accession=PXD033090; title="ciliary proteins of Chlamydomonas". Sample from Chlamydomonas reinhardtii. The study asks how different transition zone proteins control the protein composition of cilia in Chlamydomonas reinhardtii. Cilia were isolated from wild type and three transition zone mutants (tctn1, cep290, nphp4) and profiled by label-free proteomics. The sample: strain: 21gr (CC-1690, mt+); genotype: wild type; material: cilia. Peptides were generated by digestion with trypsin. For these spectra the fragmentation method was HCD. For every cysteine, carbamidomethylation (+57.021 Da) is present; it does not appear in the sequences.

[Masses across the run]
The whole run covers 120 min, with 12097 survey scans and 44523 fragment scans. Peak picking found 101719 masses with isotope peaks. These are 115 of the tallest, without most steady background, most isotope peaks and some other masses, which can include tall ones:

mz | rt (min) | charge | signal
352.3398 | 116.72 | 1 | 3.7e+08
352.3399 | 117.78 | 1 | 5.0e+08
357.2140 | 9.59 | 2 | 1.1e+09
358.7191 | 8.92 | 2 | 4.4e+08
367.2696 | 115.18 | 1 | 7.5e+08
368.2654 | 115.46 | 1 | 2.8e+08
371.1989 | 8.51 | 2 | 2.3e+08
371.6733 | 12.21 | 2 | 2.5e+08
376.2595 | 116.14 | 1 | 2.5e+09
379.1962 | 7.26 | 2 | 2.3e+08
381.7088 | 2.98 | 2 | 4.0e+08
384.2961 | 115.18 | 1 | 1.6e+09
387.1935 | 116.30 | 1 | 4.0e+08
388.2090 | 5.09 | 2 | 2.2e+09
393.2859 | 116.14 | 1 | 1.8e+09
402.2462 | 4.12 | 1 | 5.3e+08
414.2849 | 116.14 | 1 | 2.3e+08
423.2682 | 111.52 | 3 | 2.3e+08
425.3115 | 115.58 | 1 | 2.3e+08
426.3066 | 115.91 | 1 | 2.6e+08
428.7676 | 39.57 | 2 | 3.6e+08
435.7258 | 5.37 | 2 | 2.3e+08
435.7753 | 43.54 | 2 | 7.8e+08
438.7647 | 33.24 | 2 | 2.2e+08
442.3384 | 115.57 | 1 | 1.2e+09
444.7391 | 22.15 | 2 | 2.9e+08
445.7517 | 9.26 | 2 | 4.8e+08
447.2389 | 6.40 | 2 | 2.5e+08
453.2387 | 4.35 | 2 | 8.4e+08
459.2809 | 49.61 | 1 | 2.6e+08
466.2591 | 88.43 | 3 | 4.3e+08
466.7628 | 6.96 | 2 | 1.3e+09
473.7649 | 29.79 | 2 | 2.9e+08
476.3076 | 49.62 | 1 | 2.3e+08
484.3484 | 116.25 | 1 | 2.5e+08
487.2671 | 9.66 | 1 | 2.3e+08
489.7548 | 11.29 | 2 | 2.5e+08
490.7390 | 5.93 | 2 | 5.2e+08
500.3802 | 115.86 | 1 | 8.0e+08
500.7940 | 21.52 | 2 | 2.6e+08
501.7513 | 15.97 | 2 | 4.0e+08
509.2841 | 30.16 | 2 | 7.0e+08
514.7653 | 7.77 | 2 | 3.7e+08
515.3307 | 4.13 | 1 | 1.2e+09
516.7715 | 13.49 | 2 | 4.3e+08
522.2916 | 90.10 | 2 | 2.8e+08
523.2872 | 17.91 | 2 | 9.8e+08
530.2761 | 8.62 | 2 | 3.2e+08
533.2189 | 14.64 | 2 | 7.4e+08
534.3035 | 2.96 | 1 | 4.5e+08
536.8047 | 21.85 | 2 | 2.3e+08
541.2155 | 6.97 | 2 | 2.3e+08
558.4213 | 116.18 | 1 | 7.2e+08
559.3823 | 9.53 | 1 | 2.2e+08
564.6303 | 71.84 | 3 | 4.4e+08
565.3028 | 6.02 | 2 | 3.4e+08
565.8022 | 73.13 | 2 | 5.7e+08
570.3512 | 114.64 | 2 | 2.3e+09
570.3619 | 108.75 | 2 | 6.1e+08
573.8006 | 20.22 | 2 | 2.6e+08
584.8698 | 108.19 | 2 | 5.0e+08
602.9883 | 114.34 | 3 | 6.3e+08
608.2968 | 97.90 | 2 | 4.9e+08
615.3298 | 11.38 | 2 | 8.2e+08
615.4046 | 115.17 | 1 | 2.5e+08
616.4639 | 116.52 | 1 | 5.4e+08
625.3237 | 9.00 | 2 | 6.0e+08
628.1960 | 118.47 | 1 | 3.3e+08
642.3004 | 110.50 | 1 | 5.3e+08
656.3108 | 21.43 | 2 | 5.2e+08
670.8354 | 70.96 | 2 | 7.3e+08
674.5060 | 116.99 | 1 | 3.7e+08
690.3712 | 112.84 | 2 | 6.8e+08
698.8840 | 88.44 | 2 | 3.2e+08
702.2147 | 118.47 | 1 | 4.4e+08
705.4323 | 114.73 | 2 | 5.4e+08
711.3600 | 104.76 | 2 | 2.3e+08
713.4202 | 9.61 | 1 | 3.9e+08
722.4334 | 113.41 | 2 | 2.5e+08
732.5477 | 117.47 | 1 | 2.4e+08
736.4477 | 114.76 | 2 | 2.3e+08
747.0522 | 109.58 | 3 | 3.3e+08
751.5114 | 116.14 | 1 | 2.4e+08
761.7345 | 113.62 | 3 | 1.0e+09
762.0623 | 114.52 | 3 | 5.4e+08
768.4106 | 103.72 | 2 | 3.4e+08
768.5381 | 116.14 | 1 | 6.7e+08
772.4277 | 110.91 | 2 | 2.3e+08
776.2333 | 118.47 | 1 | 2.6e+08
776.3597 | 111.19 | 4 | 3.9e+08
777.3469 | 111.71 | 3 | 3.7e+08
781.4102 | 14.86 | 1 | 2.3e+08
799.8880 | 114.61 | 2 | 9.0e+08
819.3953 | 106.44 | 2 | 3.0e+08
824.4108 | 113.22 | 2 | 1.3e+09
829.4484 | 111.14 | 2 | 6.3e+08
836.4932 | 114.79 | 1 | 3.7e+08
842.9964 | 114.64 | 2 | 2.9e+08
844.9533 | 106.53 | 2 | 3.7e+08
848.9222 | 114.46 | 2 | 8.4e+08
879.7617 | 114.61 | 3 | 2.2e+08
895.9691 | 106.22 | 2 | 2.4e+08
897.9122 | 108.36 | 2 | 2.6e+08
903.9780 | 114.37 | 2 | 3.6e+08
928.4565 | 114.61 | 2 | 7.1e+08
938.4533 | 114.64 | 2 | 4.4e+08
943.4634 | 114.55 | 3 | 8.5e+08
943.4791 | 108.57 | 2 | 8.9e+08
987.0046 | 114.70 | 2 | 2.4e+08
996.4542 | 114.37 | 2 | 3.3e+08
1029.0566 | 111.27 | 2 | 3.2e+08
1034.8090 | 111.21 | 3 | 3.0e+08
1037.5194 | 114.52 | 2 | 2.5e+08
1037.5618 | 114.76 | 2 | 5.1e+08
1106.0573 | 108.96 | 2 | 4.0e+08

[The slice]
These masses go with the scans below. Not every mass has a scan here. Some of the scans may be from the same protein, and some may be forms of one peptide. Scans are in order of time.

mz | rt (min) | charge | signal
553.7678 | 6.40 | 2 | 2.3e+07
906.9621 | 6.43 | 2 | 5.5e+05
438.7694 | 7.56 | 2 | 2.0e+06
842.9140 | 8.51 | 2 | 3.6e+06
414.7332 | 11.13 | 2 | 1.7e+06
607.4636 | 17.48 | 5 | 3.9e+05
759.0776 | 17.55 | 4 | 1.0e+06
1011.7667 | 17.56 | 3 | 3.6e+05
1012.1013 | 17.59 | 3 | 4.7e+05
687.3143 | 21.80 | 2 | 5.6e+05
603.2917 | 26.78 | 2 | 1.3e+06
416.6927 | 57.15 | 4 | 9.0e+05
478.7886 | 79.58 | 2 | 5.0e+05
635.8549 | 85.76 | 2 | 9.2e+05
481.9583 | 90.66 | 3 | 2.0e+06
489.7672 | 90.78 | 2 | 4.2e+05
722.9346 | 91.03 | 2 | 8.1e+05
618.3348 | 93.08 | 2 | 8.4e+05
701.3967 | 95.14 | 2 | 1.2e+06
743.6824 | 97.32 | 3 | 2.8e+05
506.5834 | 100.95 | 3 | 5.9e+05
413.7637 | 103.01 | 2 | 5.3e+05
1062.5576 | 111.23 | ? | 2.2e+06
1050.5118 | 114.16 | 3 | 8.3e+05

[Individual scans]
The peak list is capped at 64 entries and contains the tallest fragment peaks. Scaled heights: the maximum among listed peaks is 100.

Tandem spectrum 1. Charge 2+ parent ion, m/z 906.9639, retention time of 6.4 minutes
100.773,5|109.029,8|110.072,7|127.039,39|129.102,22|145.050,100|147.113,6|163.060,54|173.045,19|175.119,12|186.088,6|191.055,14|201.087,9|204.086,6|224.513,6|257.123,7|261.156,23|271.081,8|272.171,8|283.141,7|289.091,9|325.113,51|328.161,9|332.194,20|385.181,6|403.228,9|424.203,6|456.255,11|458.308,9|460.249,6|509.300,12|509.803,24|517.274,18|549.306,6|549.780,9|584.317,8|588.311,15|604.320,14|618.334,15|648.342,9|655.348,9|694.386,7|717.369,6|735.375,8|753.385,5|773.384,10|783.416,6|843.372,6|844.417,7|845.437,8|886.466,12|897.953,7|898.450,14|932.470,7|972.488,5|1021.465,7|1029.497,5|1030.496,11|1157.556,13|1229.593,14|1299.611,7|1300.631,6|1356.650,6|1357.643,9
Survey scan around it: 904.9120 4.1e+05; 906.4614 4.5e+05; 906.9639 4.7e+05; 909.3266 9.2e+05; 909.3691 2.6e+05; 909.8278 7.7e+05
Plausible peptides: {"KAGGAAGAAGAGGAAGGAAGGAAGGK as its M+1 isotope": "near certain"}
Peak identities:
129.102 y1-H2O
147.113 y1
186.088 internal AGG
257.123 internal AGGA
261.156 y3
332.194 y4
403.228 y5
456.255 b6
460.249 y6
517.274 y7
584.317 b8
588.311 y8
655.348 b9
773.384 y11
783.416 b11
844.417 y12
897.953 precursor-NH3++
898.450 y13-NH3
972.488 y14
1029.497 y15
1030.496 y15 isotope
1157.556 y17
1356.650 y20
1357.643 y20 isotope

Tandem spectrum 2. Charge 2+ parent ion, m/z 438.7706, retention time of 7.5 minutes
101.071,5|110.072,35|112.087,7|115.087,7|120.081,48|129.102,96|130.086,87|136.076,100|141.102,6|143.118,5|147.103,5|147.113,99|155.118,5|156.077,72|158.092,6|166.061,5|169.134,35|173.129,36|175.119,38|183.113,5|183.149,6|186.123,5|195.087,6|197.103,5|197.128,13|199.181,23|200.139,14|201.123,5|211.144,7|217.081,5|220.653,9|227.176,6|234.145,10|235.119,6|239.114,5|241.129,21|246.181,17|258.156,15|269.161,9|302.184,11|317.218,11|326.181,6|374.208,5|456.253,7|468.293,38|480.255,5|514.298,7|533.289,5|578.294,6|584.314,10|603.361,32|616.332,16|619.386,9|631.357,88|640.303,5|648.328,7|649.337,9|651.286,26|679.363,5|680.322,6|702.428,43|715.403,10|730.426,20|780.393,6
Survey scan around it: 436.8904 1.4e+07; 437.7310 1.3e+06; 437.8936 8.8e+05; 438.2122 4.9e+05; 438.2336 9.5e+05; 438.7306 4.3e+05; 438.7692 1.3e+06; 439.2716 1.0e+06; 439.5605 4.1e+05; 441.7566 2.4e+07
Plausible peptides: {"TRPLYVK": "near certain"}
Peak identities:
112.087 immonium R-NH3
129.102 y1-H2O
130.086 y1-NH3
136.076 immonium Y
147.113 y1
241.129 b2-NH3
246.181 y2
258.156 b2
374.208 internal PLY
468.293 b4
603.361 a5
619.386 y5
631.357 b5
702.428 a6
730.426 b6

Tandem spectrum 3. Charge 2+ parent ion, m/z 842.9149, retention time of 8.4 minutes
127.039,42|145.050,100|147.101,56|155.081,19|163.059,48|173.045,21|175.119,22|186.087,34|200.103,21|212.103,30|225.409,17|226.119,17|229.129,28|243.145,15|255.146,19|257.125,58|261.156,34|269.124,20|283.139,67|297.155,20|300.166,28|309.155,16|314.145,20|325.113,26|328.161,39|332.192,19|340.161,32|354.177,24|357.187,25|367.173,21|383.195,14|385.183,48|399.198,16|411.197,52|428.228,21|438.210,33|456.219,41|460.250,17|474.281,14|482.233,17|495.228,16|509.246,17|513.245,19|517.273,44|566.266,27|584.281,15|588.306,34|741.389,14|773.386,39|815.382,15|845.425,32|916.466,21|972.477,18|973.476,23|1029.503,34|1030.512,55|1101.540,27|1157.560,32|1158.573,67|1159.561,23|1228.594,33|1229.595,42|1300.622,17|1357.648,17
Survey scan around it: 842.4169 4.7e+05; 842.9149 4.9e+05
Plausible peptides: {"AGGAAGAAGAGGAAGGAAGGAAGGK as its M+1 isotope": "near certain"}
Peak identities:
186.087 b3
200.103 internal GAA
229.129 a4
243.145 y3-H2O
257.125 b4
261.156 y3
300.166 a5
328.161 b5
332.192 y4
357.187 a6
367.173 b6-H2O
385.183 b6
438.210 b7-H2O
456.219 b7
460.250 y6
509.246 b8-H2O
517.273 y7
566.266 b9-H2O
584.281 b9
588.306 y8
773.386 y11
972.477 y14
973.476 y14 isotope
1029.503 y15
1030.512 y15 isotope
1157.560 y17
1158.573 y17 isotope
1228.594 y18
1229.595 y18 isotope

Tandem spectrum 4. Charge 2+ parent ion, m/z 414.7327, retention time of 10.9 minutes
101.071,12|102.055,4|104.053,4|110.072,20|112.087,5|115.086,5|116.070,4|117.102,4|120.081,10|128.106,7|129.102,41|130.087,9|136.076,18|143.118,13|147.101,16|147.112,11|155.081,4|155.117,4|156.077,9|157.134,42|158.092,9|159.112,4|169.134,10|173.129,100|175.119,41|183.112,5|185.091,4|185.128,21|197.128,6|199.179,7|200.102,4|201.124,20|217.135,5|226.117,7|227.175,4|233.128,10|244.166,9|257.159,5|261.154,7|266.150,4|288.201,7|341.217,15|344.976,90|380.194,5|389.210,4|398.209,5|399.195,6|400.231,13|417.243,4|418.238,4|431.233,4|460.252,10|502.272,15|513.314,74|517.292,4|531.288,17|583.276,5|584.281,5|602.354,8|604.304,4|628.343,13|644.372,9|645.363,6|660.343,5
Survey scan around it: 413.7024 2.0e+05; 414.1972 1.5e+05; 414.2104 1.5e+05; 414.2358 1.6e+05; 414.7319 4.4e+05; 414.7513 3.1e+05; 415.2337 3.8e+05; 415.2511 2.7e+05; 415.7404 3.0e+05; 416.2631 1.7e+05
Plausible peptides: {"TVDPQLR": "very likely"}
Peak identities:
101.071 immonium Q
112.087 immonium R-NH3
158.092 y1-NH3
173.129 a2
175.119 y1
183.112 b2-H2O
201.124 b2
257.159 y4++
288.201 y2
513.314 y4
628.343 y5

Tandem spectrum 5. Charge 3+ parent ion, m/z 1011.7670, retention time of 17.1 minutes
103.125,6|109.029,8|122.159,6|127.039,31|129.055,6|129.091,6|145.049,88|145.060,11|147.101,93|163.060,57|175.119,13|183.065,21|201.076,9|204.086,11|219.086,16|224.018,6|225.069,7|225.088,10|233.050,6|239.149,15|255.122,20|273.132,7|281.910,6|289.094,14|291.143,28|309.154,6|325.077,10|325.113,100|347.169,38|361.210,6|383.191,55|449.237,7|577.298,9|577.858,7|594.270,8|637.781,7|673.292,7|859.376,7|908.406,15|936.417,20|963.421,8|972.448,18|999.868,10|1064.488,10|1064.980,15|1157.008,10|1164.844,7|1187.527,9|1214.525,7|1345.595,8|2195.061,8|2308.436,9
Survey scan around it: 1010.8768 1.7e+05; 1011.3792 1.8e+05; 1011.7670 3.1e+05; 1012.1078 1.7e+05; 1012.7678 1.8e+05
Plausible peptides: {"GDGDGGFDGGAGGAAGPSGVEASGASGSGGHGAHHR": "very likely"}
Peak identities:
145.060 a2
175.119 y1
449.237 y3
577.298 y5
594.270 y13++
637.781 y14++
673.292 y15++
859.376 y19++
936.417 y21++
963.421 y22-NH3++
972.448 y10
1064.488 y25++
1157.008 y28++
1187.527 y13
1214.525 y29++
1345.595 y15

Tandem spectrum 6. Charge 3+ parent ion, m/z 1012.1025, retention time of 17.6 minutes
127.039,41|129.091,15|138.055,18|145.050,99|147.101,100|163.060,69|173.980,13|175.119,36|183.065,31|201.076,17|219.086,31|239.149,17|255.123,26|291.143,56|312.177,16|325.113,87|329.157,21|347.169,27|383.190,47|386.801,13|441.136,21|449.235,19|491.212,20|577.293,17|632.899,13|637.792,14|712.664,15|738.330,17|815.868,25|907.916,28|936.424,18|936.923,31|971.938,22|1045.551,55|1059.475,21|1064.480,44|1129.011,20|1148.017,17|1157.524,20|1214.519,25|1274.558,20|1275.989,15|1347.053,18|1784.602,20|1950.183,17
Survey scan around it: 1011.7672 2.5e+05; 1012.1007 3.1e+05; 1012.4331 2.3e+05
Plausible peptides: {"GDGDGGFDGGAGGAAGPSGVEASGASGSGGHGAHHR as its M+1 isotope": "very likely"}
Peak identities:
175.119 y1
312.177 y2
441.136 b6-H2O
449.235 y3
577.293 y5
637.792 y14++
815.868 y18++
907.916 y20++
936.424 y21++
936.923 y21++ isotope
971.938 y22++
1059.475 y11
1064.480 y25++
1148.017 y28-H2O++
1214.519 y29++
1274.558 y14

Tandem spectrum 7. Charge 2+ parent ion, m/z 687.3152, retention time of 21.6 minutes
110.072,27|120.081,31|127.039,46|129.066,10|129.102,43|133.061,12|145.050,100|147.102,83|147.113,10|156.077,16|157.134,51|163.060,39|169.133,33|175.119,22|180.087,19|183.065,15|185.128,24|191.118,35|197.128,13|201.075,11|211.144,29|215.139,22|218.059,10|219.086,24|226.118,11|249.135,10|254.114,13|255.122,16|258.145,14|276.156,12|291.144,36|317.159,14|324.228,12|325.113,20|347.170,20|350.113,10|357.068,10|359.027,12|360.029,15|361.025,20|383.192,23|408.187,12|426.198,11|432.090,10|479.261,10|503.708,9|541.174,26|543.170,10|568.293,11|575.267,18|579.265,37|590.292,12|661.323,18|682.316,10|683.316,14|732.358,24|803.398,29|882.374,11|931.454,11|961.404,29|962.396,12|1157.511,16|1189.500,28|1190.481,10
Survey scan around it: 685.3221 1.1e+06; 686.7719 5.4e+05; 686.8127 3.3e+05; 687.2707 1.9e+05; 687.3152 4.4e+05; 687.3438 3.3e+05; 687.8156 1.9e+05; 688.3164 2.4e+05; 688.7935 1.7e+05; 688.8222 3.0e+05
Plausible peptides: {"ALSSSNMDYTQR as its M+1 isotope": "long shot"}
Peak identities:
157.134 a2
175.119 y1
185.128 b2
682.316 y5
683.316 y5 isotope

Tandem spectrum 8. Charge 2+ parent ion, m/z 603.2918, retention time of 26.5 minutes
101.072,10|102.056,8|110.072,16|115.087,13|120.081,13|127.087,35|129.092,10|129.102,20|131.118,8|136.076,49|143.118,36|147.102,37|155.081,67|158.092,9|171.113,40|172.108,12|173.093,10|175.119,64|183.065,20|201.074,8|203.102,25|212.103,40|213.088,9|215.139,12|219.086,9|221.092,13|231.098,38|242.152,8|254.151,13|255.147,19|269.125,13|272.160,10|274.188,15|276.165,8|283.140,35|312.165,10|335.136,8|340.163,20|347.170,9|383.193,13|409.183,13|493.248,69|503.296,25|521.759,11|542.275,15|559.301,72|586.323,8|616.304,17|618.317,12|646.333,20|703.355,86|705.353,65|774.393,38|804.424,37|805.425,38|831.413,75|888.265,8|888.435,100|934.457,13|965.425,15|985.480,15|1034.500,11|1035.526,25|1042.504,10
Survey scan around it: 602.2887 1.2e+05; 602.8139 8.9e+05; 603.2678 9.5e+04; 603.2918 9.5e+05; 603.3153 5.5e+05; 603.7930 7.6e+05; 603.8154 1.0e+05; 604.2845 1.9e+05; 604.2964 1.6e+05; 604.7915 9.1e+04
Plausible peptides: {"YGPGGAGSPGVMR": "near certain"}
Peak identities:
127.087 internal GP-CO
136.076 immonium Y
155.081 internal GP
158.092 y1-NH3
175.119 y1
212.103 internal GPG
221.092 b2
254.151 internal PGV
269.125 internal GPGG
283.140 internal PGGA
340.163 internal PGGAG
493.248 y11++
521.759 y12++
542.275 y5-NH3
559.301 y5
646.333 y6
703.355 y7
774.393 y8
831.413 y9
888.435 y10
985.480 y11
1042.504 y12
Apparently also in the isolation window: VATEVSDNLTR, charge 2, m/z 602.81; its peaks: b2 171.113, b3 272.160, y2 276.165, y4 503.296, y5 618.317, y6 705.353, y7 804.424

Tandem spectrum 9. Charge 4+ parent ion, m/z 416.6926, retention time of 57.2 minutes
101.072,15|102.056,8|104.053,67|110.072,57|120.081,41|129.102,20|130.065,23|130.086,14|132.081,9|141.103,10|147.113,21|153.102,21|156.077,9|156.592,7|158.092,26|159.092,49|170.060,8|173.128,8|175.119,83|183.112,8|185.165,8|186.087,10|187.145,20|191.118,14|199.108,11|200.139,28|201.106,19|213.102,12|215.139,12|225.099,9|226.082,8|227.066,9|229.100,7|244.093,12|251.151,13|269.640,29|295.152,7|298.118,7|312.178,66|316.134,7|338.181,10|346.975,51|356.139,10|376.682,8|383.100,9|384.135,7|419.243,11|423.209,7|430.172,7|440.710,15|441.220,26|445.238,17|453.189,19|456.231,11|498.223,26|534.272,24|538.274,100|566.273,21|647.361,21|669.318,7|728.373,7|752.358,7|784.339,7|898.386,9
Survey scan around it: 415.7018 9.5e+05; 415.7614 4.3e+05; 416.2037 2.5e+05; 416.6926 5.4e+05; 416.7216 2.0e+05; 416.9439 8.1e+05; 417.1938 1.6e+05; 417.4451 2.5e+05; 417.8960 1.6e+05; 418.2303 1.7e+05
Plausible peptides: {"PMSHLWQDMPEHR": "near certain"}
Peak identities:
101.072 immonium Q
102.056 immonium E
104.053 immonium M
110.072 immonium H
156.592 y2++
158.092 y1-NH3
159.092 immonium W
175.119 y1
201.106 a2
225.099 internal SH
229.100 b2
244.093 internal QD
251.151 internal HL
269.640 y4++
295.152 y2-NH3
298.118 b3-H2O
312.178 y2
316.134 b3
338.181 internal SHL
356.139 internal MSH
376.682 b6++
423.209 y3-H2O
430.172 internal WQD
440.710 b7++
441.220 y3
453.189 b4
498.223 b8++
538.274 y4
566.273 b5
669.318 y5
752.358 b6
784.339 y6

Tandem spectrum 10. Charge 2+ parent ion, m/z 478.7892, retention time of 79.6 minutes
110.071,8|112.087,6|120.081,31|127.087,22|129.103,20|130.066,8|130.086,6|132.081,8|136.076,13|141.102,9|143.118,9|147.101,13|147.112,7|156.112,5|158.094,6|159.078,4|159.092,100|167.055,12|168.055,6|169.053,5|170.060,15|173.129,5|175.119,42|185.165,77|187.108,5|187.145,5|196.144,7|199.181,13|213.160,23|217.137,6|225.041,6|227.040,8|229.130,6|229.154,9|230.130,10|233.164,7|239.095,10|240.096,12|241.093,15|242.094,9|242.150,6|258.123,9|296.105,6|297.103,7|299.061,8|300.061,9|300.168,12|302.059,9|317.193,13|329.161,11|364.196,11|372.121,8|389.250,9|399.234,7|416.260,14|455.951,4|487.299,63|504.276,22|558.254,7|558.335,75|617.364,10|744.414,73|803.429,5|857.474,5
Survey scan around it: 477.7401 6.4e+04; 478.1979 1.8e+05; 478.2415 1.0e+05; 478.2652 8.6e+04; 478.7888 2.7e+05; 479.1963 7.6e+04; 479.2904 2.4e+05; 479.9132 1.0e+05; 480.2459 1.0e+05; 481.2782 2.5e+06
Plausible peptides: {"VLWAAVAAR": "near certain"}
Peak identities:
112.087 immonium R-NH3
158.094 y1-NH3
159.092 immonium W
175.119 y1
185.165 a2
213.160 b2
229.130 y2-NH3
230.130 internal WA-CO
242.150 internal AAV
258.123 internal WA
300.168 y3-NH3
317.193 y3
329.161 internal WAA
364.196 y7-NH3++
416.260 y4
487.299 y5
558.335 y6
744.414 y7

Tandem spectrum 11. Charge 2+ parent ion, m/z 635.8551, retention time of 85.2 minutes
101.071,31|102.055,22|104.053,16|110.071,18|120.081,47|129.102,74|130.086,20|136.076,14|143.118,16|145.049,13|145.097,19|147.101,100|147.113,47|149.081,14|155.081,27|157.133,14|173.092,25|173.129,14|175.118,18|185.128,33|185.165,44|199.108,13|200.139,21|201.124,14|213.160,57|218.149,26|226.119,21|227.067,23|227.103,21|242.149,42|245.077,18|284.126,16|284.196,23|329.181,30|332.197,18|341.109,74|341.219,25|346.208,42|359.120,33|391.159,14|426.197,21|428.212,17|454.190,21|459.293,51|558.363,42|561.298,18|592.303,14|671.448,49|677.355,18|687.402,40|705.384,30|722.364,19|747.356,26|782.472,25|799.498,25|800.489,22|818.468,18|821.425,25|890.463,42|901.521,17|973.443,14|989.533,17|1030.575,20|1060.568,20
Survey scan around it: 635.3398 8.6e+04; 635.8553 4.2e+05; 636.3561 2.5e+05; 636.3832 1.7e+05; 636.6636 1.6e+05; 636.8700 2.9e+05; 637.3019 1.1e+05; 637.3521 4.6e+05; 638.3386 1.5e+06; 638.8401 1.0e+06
Plausible peptides: {"EDNLQLVIQAK": "near certain"}
Peak identities:
101.071 immonium Q
102.055 a1
129.102 y1-H2O
130.086 y1-NH3
147.113 y1
200.139 y2-H2O
201.124 y2-NH3
218.149 y2
227.067 b2-H2O
245.077 b2
329.181 y3-NH3
341.109 b3-H2O
341.219 internal QLV
346.208 y3
359.120 b3
454.190 b4-H2O
459.293 y4
558.363 y5
671.448 y6
782.472 y7-NH3
799.498 y7

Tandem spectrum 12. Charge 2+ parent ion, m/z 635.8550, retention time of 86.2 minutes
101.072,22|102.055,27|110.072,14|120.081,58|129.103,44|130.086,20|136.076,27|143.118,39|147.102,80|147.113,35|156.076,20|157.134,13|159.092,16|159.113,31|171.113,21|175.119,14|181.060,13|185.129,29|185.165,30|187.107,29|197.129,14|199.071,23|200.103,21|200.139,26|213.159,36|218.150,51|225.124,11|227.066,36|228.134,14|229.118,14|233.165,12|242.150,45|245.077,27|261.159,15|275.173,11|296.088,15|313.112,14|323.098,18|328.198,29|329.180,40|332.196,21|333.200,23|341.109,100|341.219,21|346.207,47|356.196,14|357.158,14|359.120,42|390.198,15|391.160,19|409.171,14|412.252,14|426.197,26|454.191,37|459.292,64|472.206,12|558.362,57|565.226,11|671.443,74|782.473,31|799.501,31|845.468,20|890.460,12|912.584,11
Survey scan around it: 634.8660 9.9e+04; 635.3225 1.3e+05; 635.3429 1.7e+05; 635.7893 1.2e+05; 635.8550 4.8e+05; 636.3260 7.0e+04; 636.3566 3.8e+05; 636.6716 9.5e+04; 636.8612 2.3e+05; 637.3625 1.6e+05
Same precursor as scan 11. Recurring here: scan 11's b3, y1, y2, y3, y4, y5, y6 and y7.
Plausible peptides: {"EDNLQLVIQAK": "near certain"}
Peak identities:
101.072 immonium Q
102.055 a1
129.103 y1-H2O
130.086 y1-NH3
147.113 y1
185.165 internal LV-CO
200.103 internal QA
200.139 y2-H2O
213.159 internal LV
218.150 y2
227.066 b2-H2O
228.134 internal NL
242.150 internal LQ
245.077 b2
328.198 y3-H2O
329.180 y3-NH3
341.109 b3-H2O
341.219 internal QLV
346.207 y3
356.196 internal NLQ
359.120 b3
454.191 b4-H2O
459.292 y4
472.206 b4
558.362 y5
671.443 y6
782.473 y7-NH3
799.501 y7
912.584 y8

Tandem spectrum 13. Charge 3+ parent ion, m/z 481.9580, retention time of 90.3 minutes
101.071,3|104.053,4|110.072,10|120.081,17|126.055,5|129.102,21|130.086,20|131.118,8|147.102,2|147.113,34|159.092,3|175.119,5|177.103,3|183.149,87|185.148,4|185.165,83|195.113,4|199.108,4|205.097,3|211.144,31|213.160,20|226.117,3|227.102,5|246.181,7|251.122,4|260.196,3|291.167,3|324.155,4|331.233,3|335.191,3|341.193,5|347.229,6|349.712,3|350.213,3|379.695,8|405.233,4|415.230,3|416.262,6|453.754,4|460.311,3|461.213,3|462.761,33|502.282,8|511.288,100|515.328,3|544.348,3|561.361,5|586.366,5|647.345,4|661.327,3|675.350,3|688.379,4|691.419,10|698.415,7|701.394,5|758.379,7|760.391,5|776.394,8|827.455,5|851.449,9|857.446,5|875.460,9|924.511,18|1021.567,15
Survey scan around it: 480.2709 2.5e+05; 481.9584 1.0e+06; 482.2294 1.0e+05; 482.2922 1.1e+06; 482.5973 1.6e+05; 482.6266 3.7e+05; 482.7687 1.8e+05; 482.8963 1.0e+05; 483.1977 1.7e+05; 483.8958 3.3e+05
Plausible peptides: {"LVPLPPEHTLTVK": "near certain"}
Peak identities:
110.072 immonium H
129.102 y1-H2O
130.086 y1-NH3
147.113 y1
183.149 internal PL-CO
185.165 a2
195.113 internal PP
199.108 internal PE-CO
211.144 internal PL
213.160 b2
227.102 internal PE
246.181 y2
324.155 internal PPE
347.229 y3
349.712 y6++
405.233 y7-H2O++
453.754 y8-H2O++
460.311 y4
461.213 internal PPEH
462.761 y8++
502.282 y9-H2O++
511.288 y9++
561.361 y5
675.350 internal PPEHTL
698.415 y6
827.455 y7
924.511 y8
1021.567 y9

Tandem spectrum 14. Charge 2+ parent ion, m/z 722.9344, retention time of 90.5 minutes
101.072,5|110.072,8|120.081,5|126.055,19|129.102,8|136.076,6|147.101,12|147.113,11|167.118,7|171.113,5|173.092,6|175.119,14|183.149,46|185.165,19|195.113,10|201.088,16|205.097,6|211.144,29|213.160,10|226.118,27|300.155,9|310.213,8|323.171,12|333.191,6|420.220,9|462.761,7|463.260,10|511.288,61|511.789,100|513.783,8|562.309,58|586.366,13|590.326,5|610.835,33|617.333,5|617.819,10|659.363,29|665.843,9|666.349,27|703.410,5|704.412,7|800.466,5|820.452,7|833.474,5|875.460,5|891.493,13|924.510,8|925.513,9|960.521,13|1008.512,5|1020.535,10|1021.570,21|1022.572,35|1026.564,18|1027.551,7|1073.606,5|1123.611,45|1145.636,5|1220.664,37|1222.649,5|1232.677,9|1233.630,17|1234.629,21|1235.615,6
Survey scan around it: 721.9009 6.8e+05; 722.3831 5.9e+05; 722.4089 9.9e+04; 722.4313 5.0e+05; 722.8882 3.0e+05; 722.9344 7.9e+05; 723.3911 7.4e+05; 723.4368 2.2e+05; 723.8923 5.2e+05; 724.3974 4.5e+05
Plausible peptides: {"LVPLPPEHTLTVK as its M+1 isotope": "toss-up"}
Peak identities:
110.072 immonium H
129.102 y1-H2O
147.113 y1
185.165 a2
213.160 b2
310.213 b3
462.761 y8++
463.260 y8++ isotope
511.288 y9++
511.789 y9++ isotope
924.510 y8
925.513 y8 isotope
1021.570 y9
1022.572 y9 isotope

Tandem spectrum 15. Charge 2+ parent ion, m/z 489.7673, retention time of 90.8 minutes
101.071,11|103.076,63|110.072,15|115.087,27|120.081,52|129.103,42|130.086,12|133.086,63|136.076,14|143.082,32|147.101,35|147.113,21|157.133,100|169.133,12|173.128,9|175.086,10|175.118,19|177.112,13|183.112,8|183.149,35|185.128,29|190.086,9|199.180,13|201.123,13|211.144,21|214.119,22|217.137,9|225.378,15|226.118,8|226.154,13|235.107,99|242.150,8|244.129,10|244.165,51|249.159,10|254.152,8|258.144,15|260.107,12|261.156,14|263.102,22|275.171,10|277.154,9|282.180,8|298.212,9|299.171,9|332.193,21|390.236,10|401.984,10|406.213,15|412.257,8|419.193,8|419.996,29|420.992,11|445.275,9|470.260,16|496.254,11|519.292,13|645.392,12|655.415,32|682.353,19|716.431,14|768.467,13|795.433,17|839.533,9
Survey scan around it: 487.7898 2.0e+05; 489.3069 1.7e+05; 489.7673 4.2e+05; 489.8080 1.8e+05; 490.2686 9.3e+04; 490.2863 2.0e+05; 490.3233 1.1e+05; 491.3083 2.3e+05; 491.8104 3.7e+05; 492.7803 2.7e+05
Plausible peptides: {"DFASLIANK": "near certain"}
Peak identities:
120.081 immonium F
129.103 y1-H2O
130.086 y1-NH3
147.113 y1
235.107 a2
244.129 y2-NH3
261.156 y2
263.102 b2
298.212 internal LIA
299.171 internal IAN
332.193 y3
412.257 internal LIAN
445.275 y4
645.392 y6
716.431 y7

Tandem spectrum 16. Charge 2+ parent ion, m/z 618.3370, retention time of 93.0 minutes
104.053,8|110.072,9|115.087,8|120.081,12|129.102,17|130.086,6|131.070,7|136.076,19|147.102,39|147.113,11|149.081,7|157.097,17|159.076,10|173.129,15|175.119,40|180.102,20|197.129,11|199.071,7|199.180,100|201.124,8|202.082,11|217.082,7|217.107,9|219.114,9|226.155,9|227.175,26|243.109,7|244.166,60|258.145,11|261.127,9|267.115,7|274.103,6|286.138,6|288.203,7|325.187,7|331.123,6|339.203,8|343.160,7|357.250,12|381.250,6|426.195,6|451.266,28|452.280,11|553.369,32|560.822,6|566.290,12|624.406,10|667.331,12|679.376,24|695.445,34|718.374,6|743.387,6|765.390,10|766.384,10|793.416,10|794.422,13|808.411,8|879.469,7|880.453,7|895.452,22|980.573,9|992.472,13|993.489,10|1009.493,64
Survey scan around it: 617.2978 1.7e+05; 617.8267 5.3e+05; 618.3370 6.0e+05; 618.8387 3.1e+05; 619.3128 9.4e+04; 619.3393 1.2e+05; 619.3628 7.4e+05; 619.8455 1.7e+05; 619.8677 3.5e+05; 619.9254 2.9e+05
Plausible peptides: {"LINSELDYIR": "near certain"}
Peak identities:
136.076 immonium Y
175.119 y1
199.180 a2
227.175 b2
288.203 y2
331.123 internal NSE
451.266 y3
566.290 y4
679.376 y5
895.452 y7
992.472 y8-NH3
1009.493 y8

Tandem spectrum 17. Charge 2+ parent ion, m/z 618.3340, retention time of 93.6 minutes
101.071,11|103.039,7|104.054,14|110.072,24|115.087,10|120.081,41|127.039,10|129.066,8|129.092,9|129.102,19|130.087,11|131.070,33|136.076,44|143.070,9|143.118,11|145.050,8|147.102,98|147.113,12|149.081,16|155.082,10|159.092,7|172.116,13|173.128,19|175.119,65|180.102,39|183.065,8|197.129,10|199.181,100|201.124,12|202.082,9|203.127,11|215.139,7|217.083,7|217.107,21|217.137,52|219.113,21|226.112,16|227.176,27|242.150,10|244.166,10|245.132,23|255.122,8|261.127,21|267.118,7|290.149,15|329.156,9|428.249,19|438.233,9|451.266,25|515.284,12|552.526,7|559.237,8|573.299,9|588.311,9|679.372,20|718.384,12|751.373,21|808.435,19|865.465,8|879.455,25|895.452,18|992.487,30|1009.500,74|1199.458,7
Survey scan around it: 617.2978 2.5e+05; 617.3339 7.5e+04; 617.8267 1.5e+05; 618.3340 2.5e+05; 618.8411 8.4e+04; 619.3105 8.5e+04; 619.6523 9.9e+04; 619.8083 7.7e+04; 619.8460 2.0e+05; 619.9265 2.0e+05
Same precursor as scan 16. The peaks in common include scan 16's b2, y1, y3, y5, y7 and y8.
Plausible peptides: {"LINSELDYIR": "near certain"}
Peak identities:
136.076 immonium Y
175.119 y1
199.181 a2
227.176 b2
428.249 b4
451.266 y3
679.372 y5
895.452 y7
1009.500 y8

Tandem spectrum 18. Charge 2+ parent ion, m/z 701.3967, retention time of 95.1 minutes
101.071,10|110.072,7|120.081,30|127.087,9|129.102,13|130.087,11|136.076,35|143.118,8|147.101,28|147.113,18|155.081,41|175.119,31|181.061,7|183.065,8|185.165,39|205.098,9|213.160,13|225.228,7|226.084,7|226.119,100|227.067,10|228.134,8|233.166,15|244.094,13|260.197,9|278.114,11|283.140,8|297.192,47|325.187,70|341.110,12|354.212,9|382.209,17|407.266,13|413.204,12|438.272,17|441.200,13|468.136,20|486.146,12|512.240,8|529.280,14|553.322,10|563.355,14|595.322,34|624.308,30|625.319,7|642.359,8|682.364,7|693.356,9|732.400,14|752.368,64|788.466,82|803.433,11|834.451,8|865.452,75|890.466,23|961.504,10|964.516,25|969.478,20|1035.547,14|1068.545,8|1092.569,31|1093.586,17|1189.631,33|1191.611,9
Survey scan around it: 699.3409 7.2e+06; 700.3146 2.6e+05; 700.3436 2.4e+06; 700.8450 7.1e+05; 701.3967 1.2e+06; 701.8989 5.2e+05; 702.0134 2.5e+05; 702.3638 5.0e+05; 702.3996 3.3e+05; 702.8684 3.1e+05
Plausible peptides: {"LVPGAVIQSNTFR": "near certain"}
Peak identities:
101.071 immonium Q
120.081 immonium F
175.119 y1
185.165 a2
213.160 b2
226.119 internal PGA
228.134 internal GAV
325.187 internal VPGA
438.272 b5
595.322 y11++
624.308 y5
752.368 y6
865.452 y7
964.516 y8
1035.547 y9
1092.569 y10
1189.631 y11

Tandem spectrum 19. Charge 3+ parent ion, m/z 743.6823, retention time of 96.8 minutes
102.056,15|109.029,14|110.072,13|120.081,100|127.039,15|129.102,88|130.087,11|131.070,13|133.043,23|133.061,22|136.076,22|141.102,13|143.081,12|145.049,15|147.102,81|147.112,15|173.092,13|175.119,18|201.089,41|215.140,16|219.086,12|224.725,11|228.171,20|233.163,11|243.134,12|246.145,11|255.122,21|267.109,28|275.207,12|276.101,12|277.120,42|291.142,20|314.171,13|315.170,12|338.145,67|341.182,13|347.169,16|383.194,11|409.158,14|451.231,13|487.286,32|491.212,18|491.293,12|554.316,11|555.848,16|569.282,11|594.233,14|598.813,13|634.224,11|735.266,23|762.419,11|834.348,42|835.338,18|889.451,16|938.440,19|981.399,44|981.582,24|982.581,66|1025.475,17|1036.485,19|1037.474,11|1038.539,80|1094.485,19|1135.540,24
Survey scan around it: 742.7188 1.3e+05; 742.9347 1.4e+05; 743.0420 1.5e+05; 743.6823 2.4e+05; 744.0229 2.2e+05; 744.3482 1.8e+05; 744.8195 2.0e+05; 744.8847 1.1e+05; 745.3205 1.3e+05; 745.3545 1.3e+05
Plausible peptides: {"RSDCDTVFIVCNFQPDKK": "very likely"}
Peak identities:
120.081 immonium F
129.102 y1-H2O
130.087 y1-NH3
133.043 immonium C(cam)
147.112 y1
275.207 y2
341.182 internal PDK
409.158 b7-NH3++
487.286 y4
491.212 b8++
634.224 b5
735.266 b6
762.419 y6
834.348 b7
981.399 b8
1036.485 y8
1094.485 b9
1135.540 y9

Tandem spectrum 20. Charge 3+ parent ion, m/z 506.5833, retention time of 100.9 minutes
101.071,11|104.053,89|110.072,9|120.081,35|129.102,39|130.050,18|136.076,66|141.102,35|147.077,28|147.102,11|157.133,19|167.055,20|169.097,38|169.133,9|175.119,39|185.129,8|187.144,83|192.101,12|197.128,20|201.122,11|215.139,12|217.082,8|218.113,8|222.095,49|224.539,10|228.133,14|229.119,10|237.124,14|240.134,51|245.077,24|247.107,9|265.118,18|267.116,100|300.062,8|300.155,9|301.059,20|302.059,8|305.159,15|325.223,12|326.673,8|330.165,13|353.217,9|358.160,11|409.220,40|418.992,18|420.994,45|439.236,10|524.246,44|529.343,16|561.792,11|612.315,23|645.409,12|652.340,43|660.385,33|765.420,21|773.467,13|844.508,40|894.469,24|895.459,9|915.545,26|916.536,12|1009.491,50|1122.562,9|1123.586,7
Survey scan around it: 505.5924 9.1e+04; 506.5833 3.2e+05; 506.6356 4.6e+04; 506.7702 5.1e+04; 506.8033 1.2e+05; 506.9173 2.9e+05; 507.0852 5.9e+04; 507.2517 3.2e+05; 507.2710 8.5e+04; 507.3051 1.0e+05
Plausible peptides: {"MYTIDEIKDYAR": "near certain"}
Peak identities:
104.053 immonium M
136.076 immonium Y
175.119 y1
267.116 a2
326.673 y5++
330.165 internal TID
358.160 internal IDE
409.220 y3
524.246 y4
561.792 y9++
612.315 y10++
652.340 y5
765.420 y6
894.469 y7
1009.491 y8
1122.562 y9

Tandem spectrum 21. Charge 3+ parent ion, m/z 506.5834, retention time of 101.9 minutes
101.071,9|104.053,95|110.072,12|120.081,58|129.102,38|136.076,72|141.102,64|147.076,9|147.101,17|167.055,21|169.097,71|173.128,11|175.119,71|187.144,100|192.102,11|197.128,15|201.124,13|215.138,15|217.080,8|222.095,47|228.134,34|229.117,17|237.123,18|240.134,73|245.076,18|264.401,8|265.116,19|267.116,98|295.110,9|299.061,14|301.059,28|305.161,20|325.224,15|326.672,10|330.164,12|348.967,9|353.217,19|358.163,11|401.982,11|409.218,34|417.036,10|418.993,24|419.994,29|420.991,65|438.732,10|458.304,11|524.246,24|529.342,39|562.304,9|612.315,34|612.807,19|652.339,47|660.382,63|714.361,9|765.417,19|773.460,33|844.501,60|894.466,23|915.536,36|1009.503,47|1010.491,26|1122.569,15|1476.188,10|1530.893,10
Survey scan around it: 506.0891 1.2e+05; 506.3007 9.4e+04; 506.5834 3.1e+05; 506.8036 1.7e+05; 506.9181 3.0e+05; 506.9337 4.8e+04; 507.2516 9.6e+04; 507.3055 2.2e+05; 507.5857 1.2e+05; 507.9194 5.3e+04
Same precursor as scan 20. The peaks in common include scan 20's y4, y5, y5++, y6, y7, y8, y9 and y10++.
Plausible peptides: {"MYTIDEIKDYAR": "near certain"}
Peak identities:
104.053 immonium M
136.076 immonium Y
175.119 y1
267.116 a2
295.110 b2
326.672 y5++
330.164 internal TID
409.218 y3
438.732 y7-H2O++
524.246 y4
612.315 y10++
652.339 y5
765.417 y6
894.466 y7
1009.503 y8
1122.569 y9

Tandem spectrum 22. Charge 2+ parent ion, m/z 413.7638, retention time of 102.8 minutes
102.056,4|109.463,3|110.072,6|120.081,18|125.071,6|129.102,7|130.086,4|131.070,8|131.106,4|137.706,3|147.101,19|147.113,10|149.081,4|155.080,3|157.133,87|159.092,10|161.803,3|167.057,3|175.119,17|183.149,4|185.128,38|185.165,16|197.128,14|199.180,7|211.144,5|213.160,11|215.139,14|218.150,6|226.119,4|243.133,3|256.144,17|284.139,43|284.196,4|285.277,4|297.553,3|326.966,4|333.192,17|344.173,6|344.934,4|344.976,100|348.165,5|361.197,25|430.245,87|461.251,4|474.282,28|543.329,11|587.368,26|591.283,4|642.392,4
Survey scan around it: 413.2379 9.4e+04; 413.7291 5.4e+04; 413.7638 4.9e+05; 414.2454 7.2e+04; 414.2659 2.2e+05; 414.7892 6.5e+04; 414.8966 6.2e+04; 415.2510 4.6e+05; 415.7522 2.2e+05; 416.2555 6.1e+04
Plausible peptides: {"ALVIPWK": "near certain"}
Peak identities:
129.102 y1-H2O
130.086 y1-NH3
147.113 y1
157.133 a2
159.092 immonium W
185.128 b2
284.196 b3
333.192 y2
430.245 y3
543.329 y4
642.392 y5

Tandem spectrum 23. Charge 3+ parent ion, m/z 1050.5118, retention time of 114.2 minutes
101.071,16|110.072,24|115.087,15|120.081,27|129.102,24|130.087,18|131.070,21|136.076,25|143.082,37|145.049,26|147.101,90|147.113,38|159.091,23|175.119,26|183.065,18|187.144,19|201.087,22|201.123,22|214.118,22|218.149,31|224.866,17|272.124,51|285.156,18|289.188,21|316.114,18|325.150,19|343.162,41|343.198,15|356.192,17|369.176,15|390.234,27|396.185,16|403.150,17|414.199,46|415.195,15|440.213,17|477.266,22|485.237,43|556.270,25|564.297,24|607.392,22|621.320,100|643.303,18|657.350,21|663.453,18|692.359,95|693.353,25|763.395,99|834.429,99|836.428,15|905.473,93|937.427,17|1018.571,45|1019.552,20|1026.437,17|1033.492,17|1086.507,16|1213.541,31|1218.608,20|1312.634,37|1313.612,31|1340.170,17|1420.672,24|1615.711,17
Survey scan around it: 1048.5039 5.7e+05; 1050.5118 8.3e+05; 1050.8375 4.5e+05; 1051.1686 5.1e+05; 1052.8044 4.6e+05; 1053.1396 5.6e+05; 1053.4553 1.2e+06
Plausible peptides: {"AAEAAAASGTHFGAVGMDISDEALAAAAGSSTAAK as its M+1 isotope": "very likely"}
Peak identities:
110.072 immonium H
115.087 a2
120.081 immonium F
129.102 y1-H2O
130.087 y1-NH3
143.082 b2
147.113 y1
201.087 internal AE
201.123 y2-NH3
214.118 internal AAA
218.149 y2
272.124 b3
285.156 internal AAAA
289.188 y3
316.114 internal DEA
325.150 b4-H2O
343.162 b4
390.234 y4
396.185 b5-H2O
414.199 b5
477.266 y5
485.237 b6
556.270 b7
564.297 y6
621.320 y7
643.303 b8
692.359 y8
763.395 y9
834.429 y10
905.473 y11
1018.571 y12
1213.541 b14
1312.634 b15
1420.672 y16
1615.711 b18

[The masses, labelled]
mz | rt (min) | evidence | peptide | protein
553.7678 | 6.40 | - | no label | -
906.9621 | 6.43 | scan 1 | KAGGAAGAAGAGGAAGGAAGGAAGGK as its M+1 isotope | Flagellar associated protein (A0A2K3D574)
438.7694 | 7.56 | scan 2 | TRPLYVK | Flagellar associated protein (A0A2K3D574)
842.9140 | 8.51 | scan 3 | AGGAAGAAGAGGAAGGAAGGAAGGK as its M+1 isotope | Flagellar associated protein (A0A2K3D574)
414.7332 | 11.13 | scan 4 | TVDPQLR | Ion transport domain-containing protein (A0A2K3CT75)
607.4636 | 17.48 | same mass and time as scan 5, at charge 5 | GDGDGGFDGGAGGAAGPSGVEASGASGSGGHGAHHR | Flagellar associated protein (A0A2K3D574)
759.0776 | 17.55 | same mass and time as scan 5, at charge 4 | GDGDGGFDGGAGGAAGPSGVEASGASGSGGHGAHHR | Flagellar associated protein (A0A2K3D574)
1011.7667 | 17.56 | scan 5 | GDGDGGFDGGAGGAAGPSGVEASGASGSGGHGAHHR | Flagellar associated protein (A0A2K3D574)
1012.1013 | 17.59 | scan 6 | GDGDGGFDGGAGGAAGPSGVEASGASGSGGHGAHHR as its M+1 isotope | Flagellar associated protein (A0A2K3D574)
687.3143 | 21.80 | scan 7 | ALSSSNMDYTQR as its M+1 isotope (only a guess) | Ion transport domain-containing protein (A0A2K3CT75), if the peptide is right
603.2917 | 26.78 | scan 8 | YGPGGAGSPGVMR | Flagellar associated protein (A0A2K3D574)
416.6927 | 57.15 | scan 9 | PMSHLWQDMPEHR | Flagellar associated protein (A0A2K3D574)
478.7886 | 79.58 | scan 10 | VLWAAVAAR | Ion transport domain-containing protein (A0A2K3CT75)
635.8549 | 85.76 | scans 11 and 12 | EDNLQLVIQAK | Flagellar associated protein (A0A2K3D574)
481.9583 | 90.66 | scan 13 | LVPLPPEHTLTVK | Flagellar associated protein (A0A2K3D574)
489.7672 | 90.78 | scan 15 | DFASLIANK | Ion transport domain-containing protein (A0A2K3CT75)
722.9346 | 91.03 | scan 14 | LVPLPPEHTLTVK as its M+1 isotope (uncertain) | Flagellar associated protein (A0A2K3D574), if the peptide is right
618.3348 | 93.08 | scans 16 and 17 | LINSELDYIR | Ion transport domain-containing protein (A0A2K3CT75)
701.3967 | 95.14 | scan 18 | LVPGAVIQSNTFR | Flagellar associated protein (A0A2K3D574)
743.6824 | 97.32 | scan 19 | RSDCDTVFIVCNFQPDKK | Flagellar associated protein (A0A2K3D574)
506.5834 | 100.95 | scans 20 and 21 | MYTIDEIKDYAR | Flagellar associated protein (A0A2K3D574)
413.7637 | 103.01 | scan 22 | ALVIPWK | Ion transport domain-containing protein (A0A2K3CT75)
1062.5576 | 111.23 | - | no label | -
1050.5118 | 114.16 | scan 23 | AAEAAAASGTHFGAVGMDISDEALAAAAGSSTAAK as its M+1 isotope | Flagellar associated protein (A0A2K3D574)

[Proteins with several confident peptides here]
- Scans 1, 2, 3, 5, 6, 8, 9, 11, 12, 13, 18, 19, 20, 21 and 23: 12 peptides of Flagellar associated protein (CHLRE_12g536600v5, A0A2K3D574). These scans cover residues 1537-1549, 1661-1673, 1743-1804, 1875-1909, 2034-2046, 2061-2071, 2216-2233, 2287-2299, 2373-2384 and 2473-2479 of its 2520 residues. Scan 14 may belong here too.
- Scans 4, 10, 15, 16, 17 and 22: 5 peptides of Ion transport domain-containing protein (CHLRE_16g655950v5, A0A2K3CT75). These scans cover residues 562-570, 695-703, 1079-1085, 1445-1451 and 1463-1472 of its 1513 residues. Scan 7 may belong here too.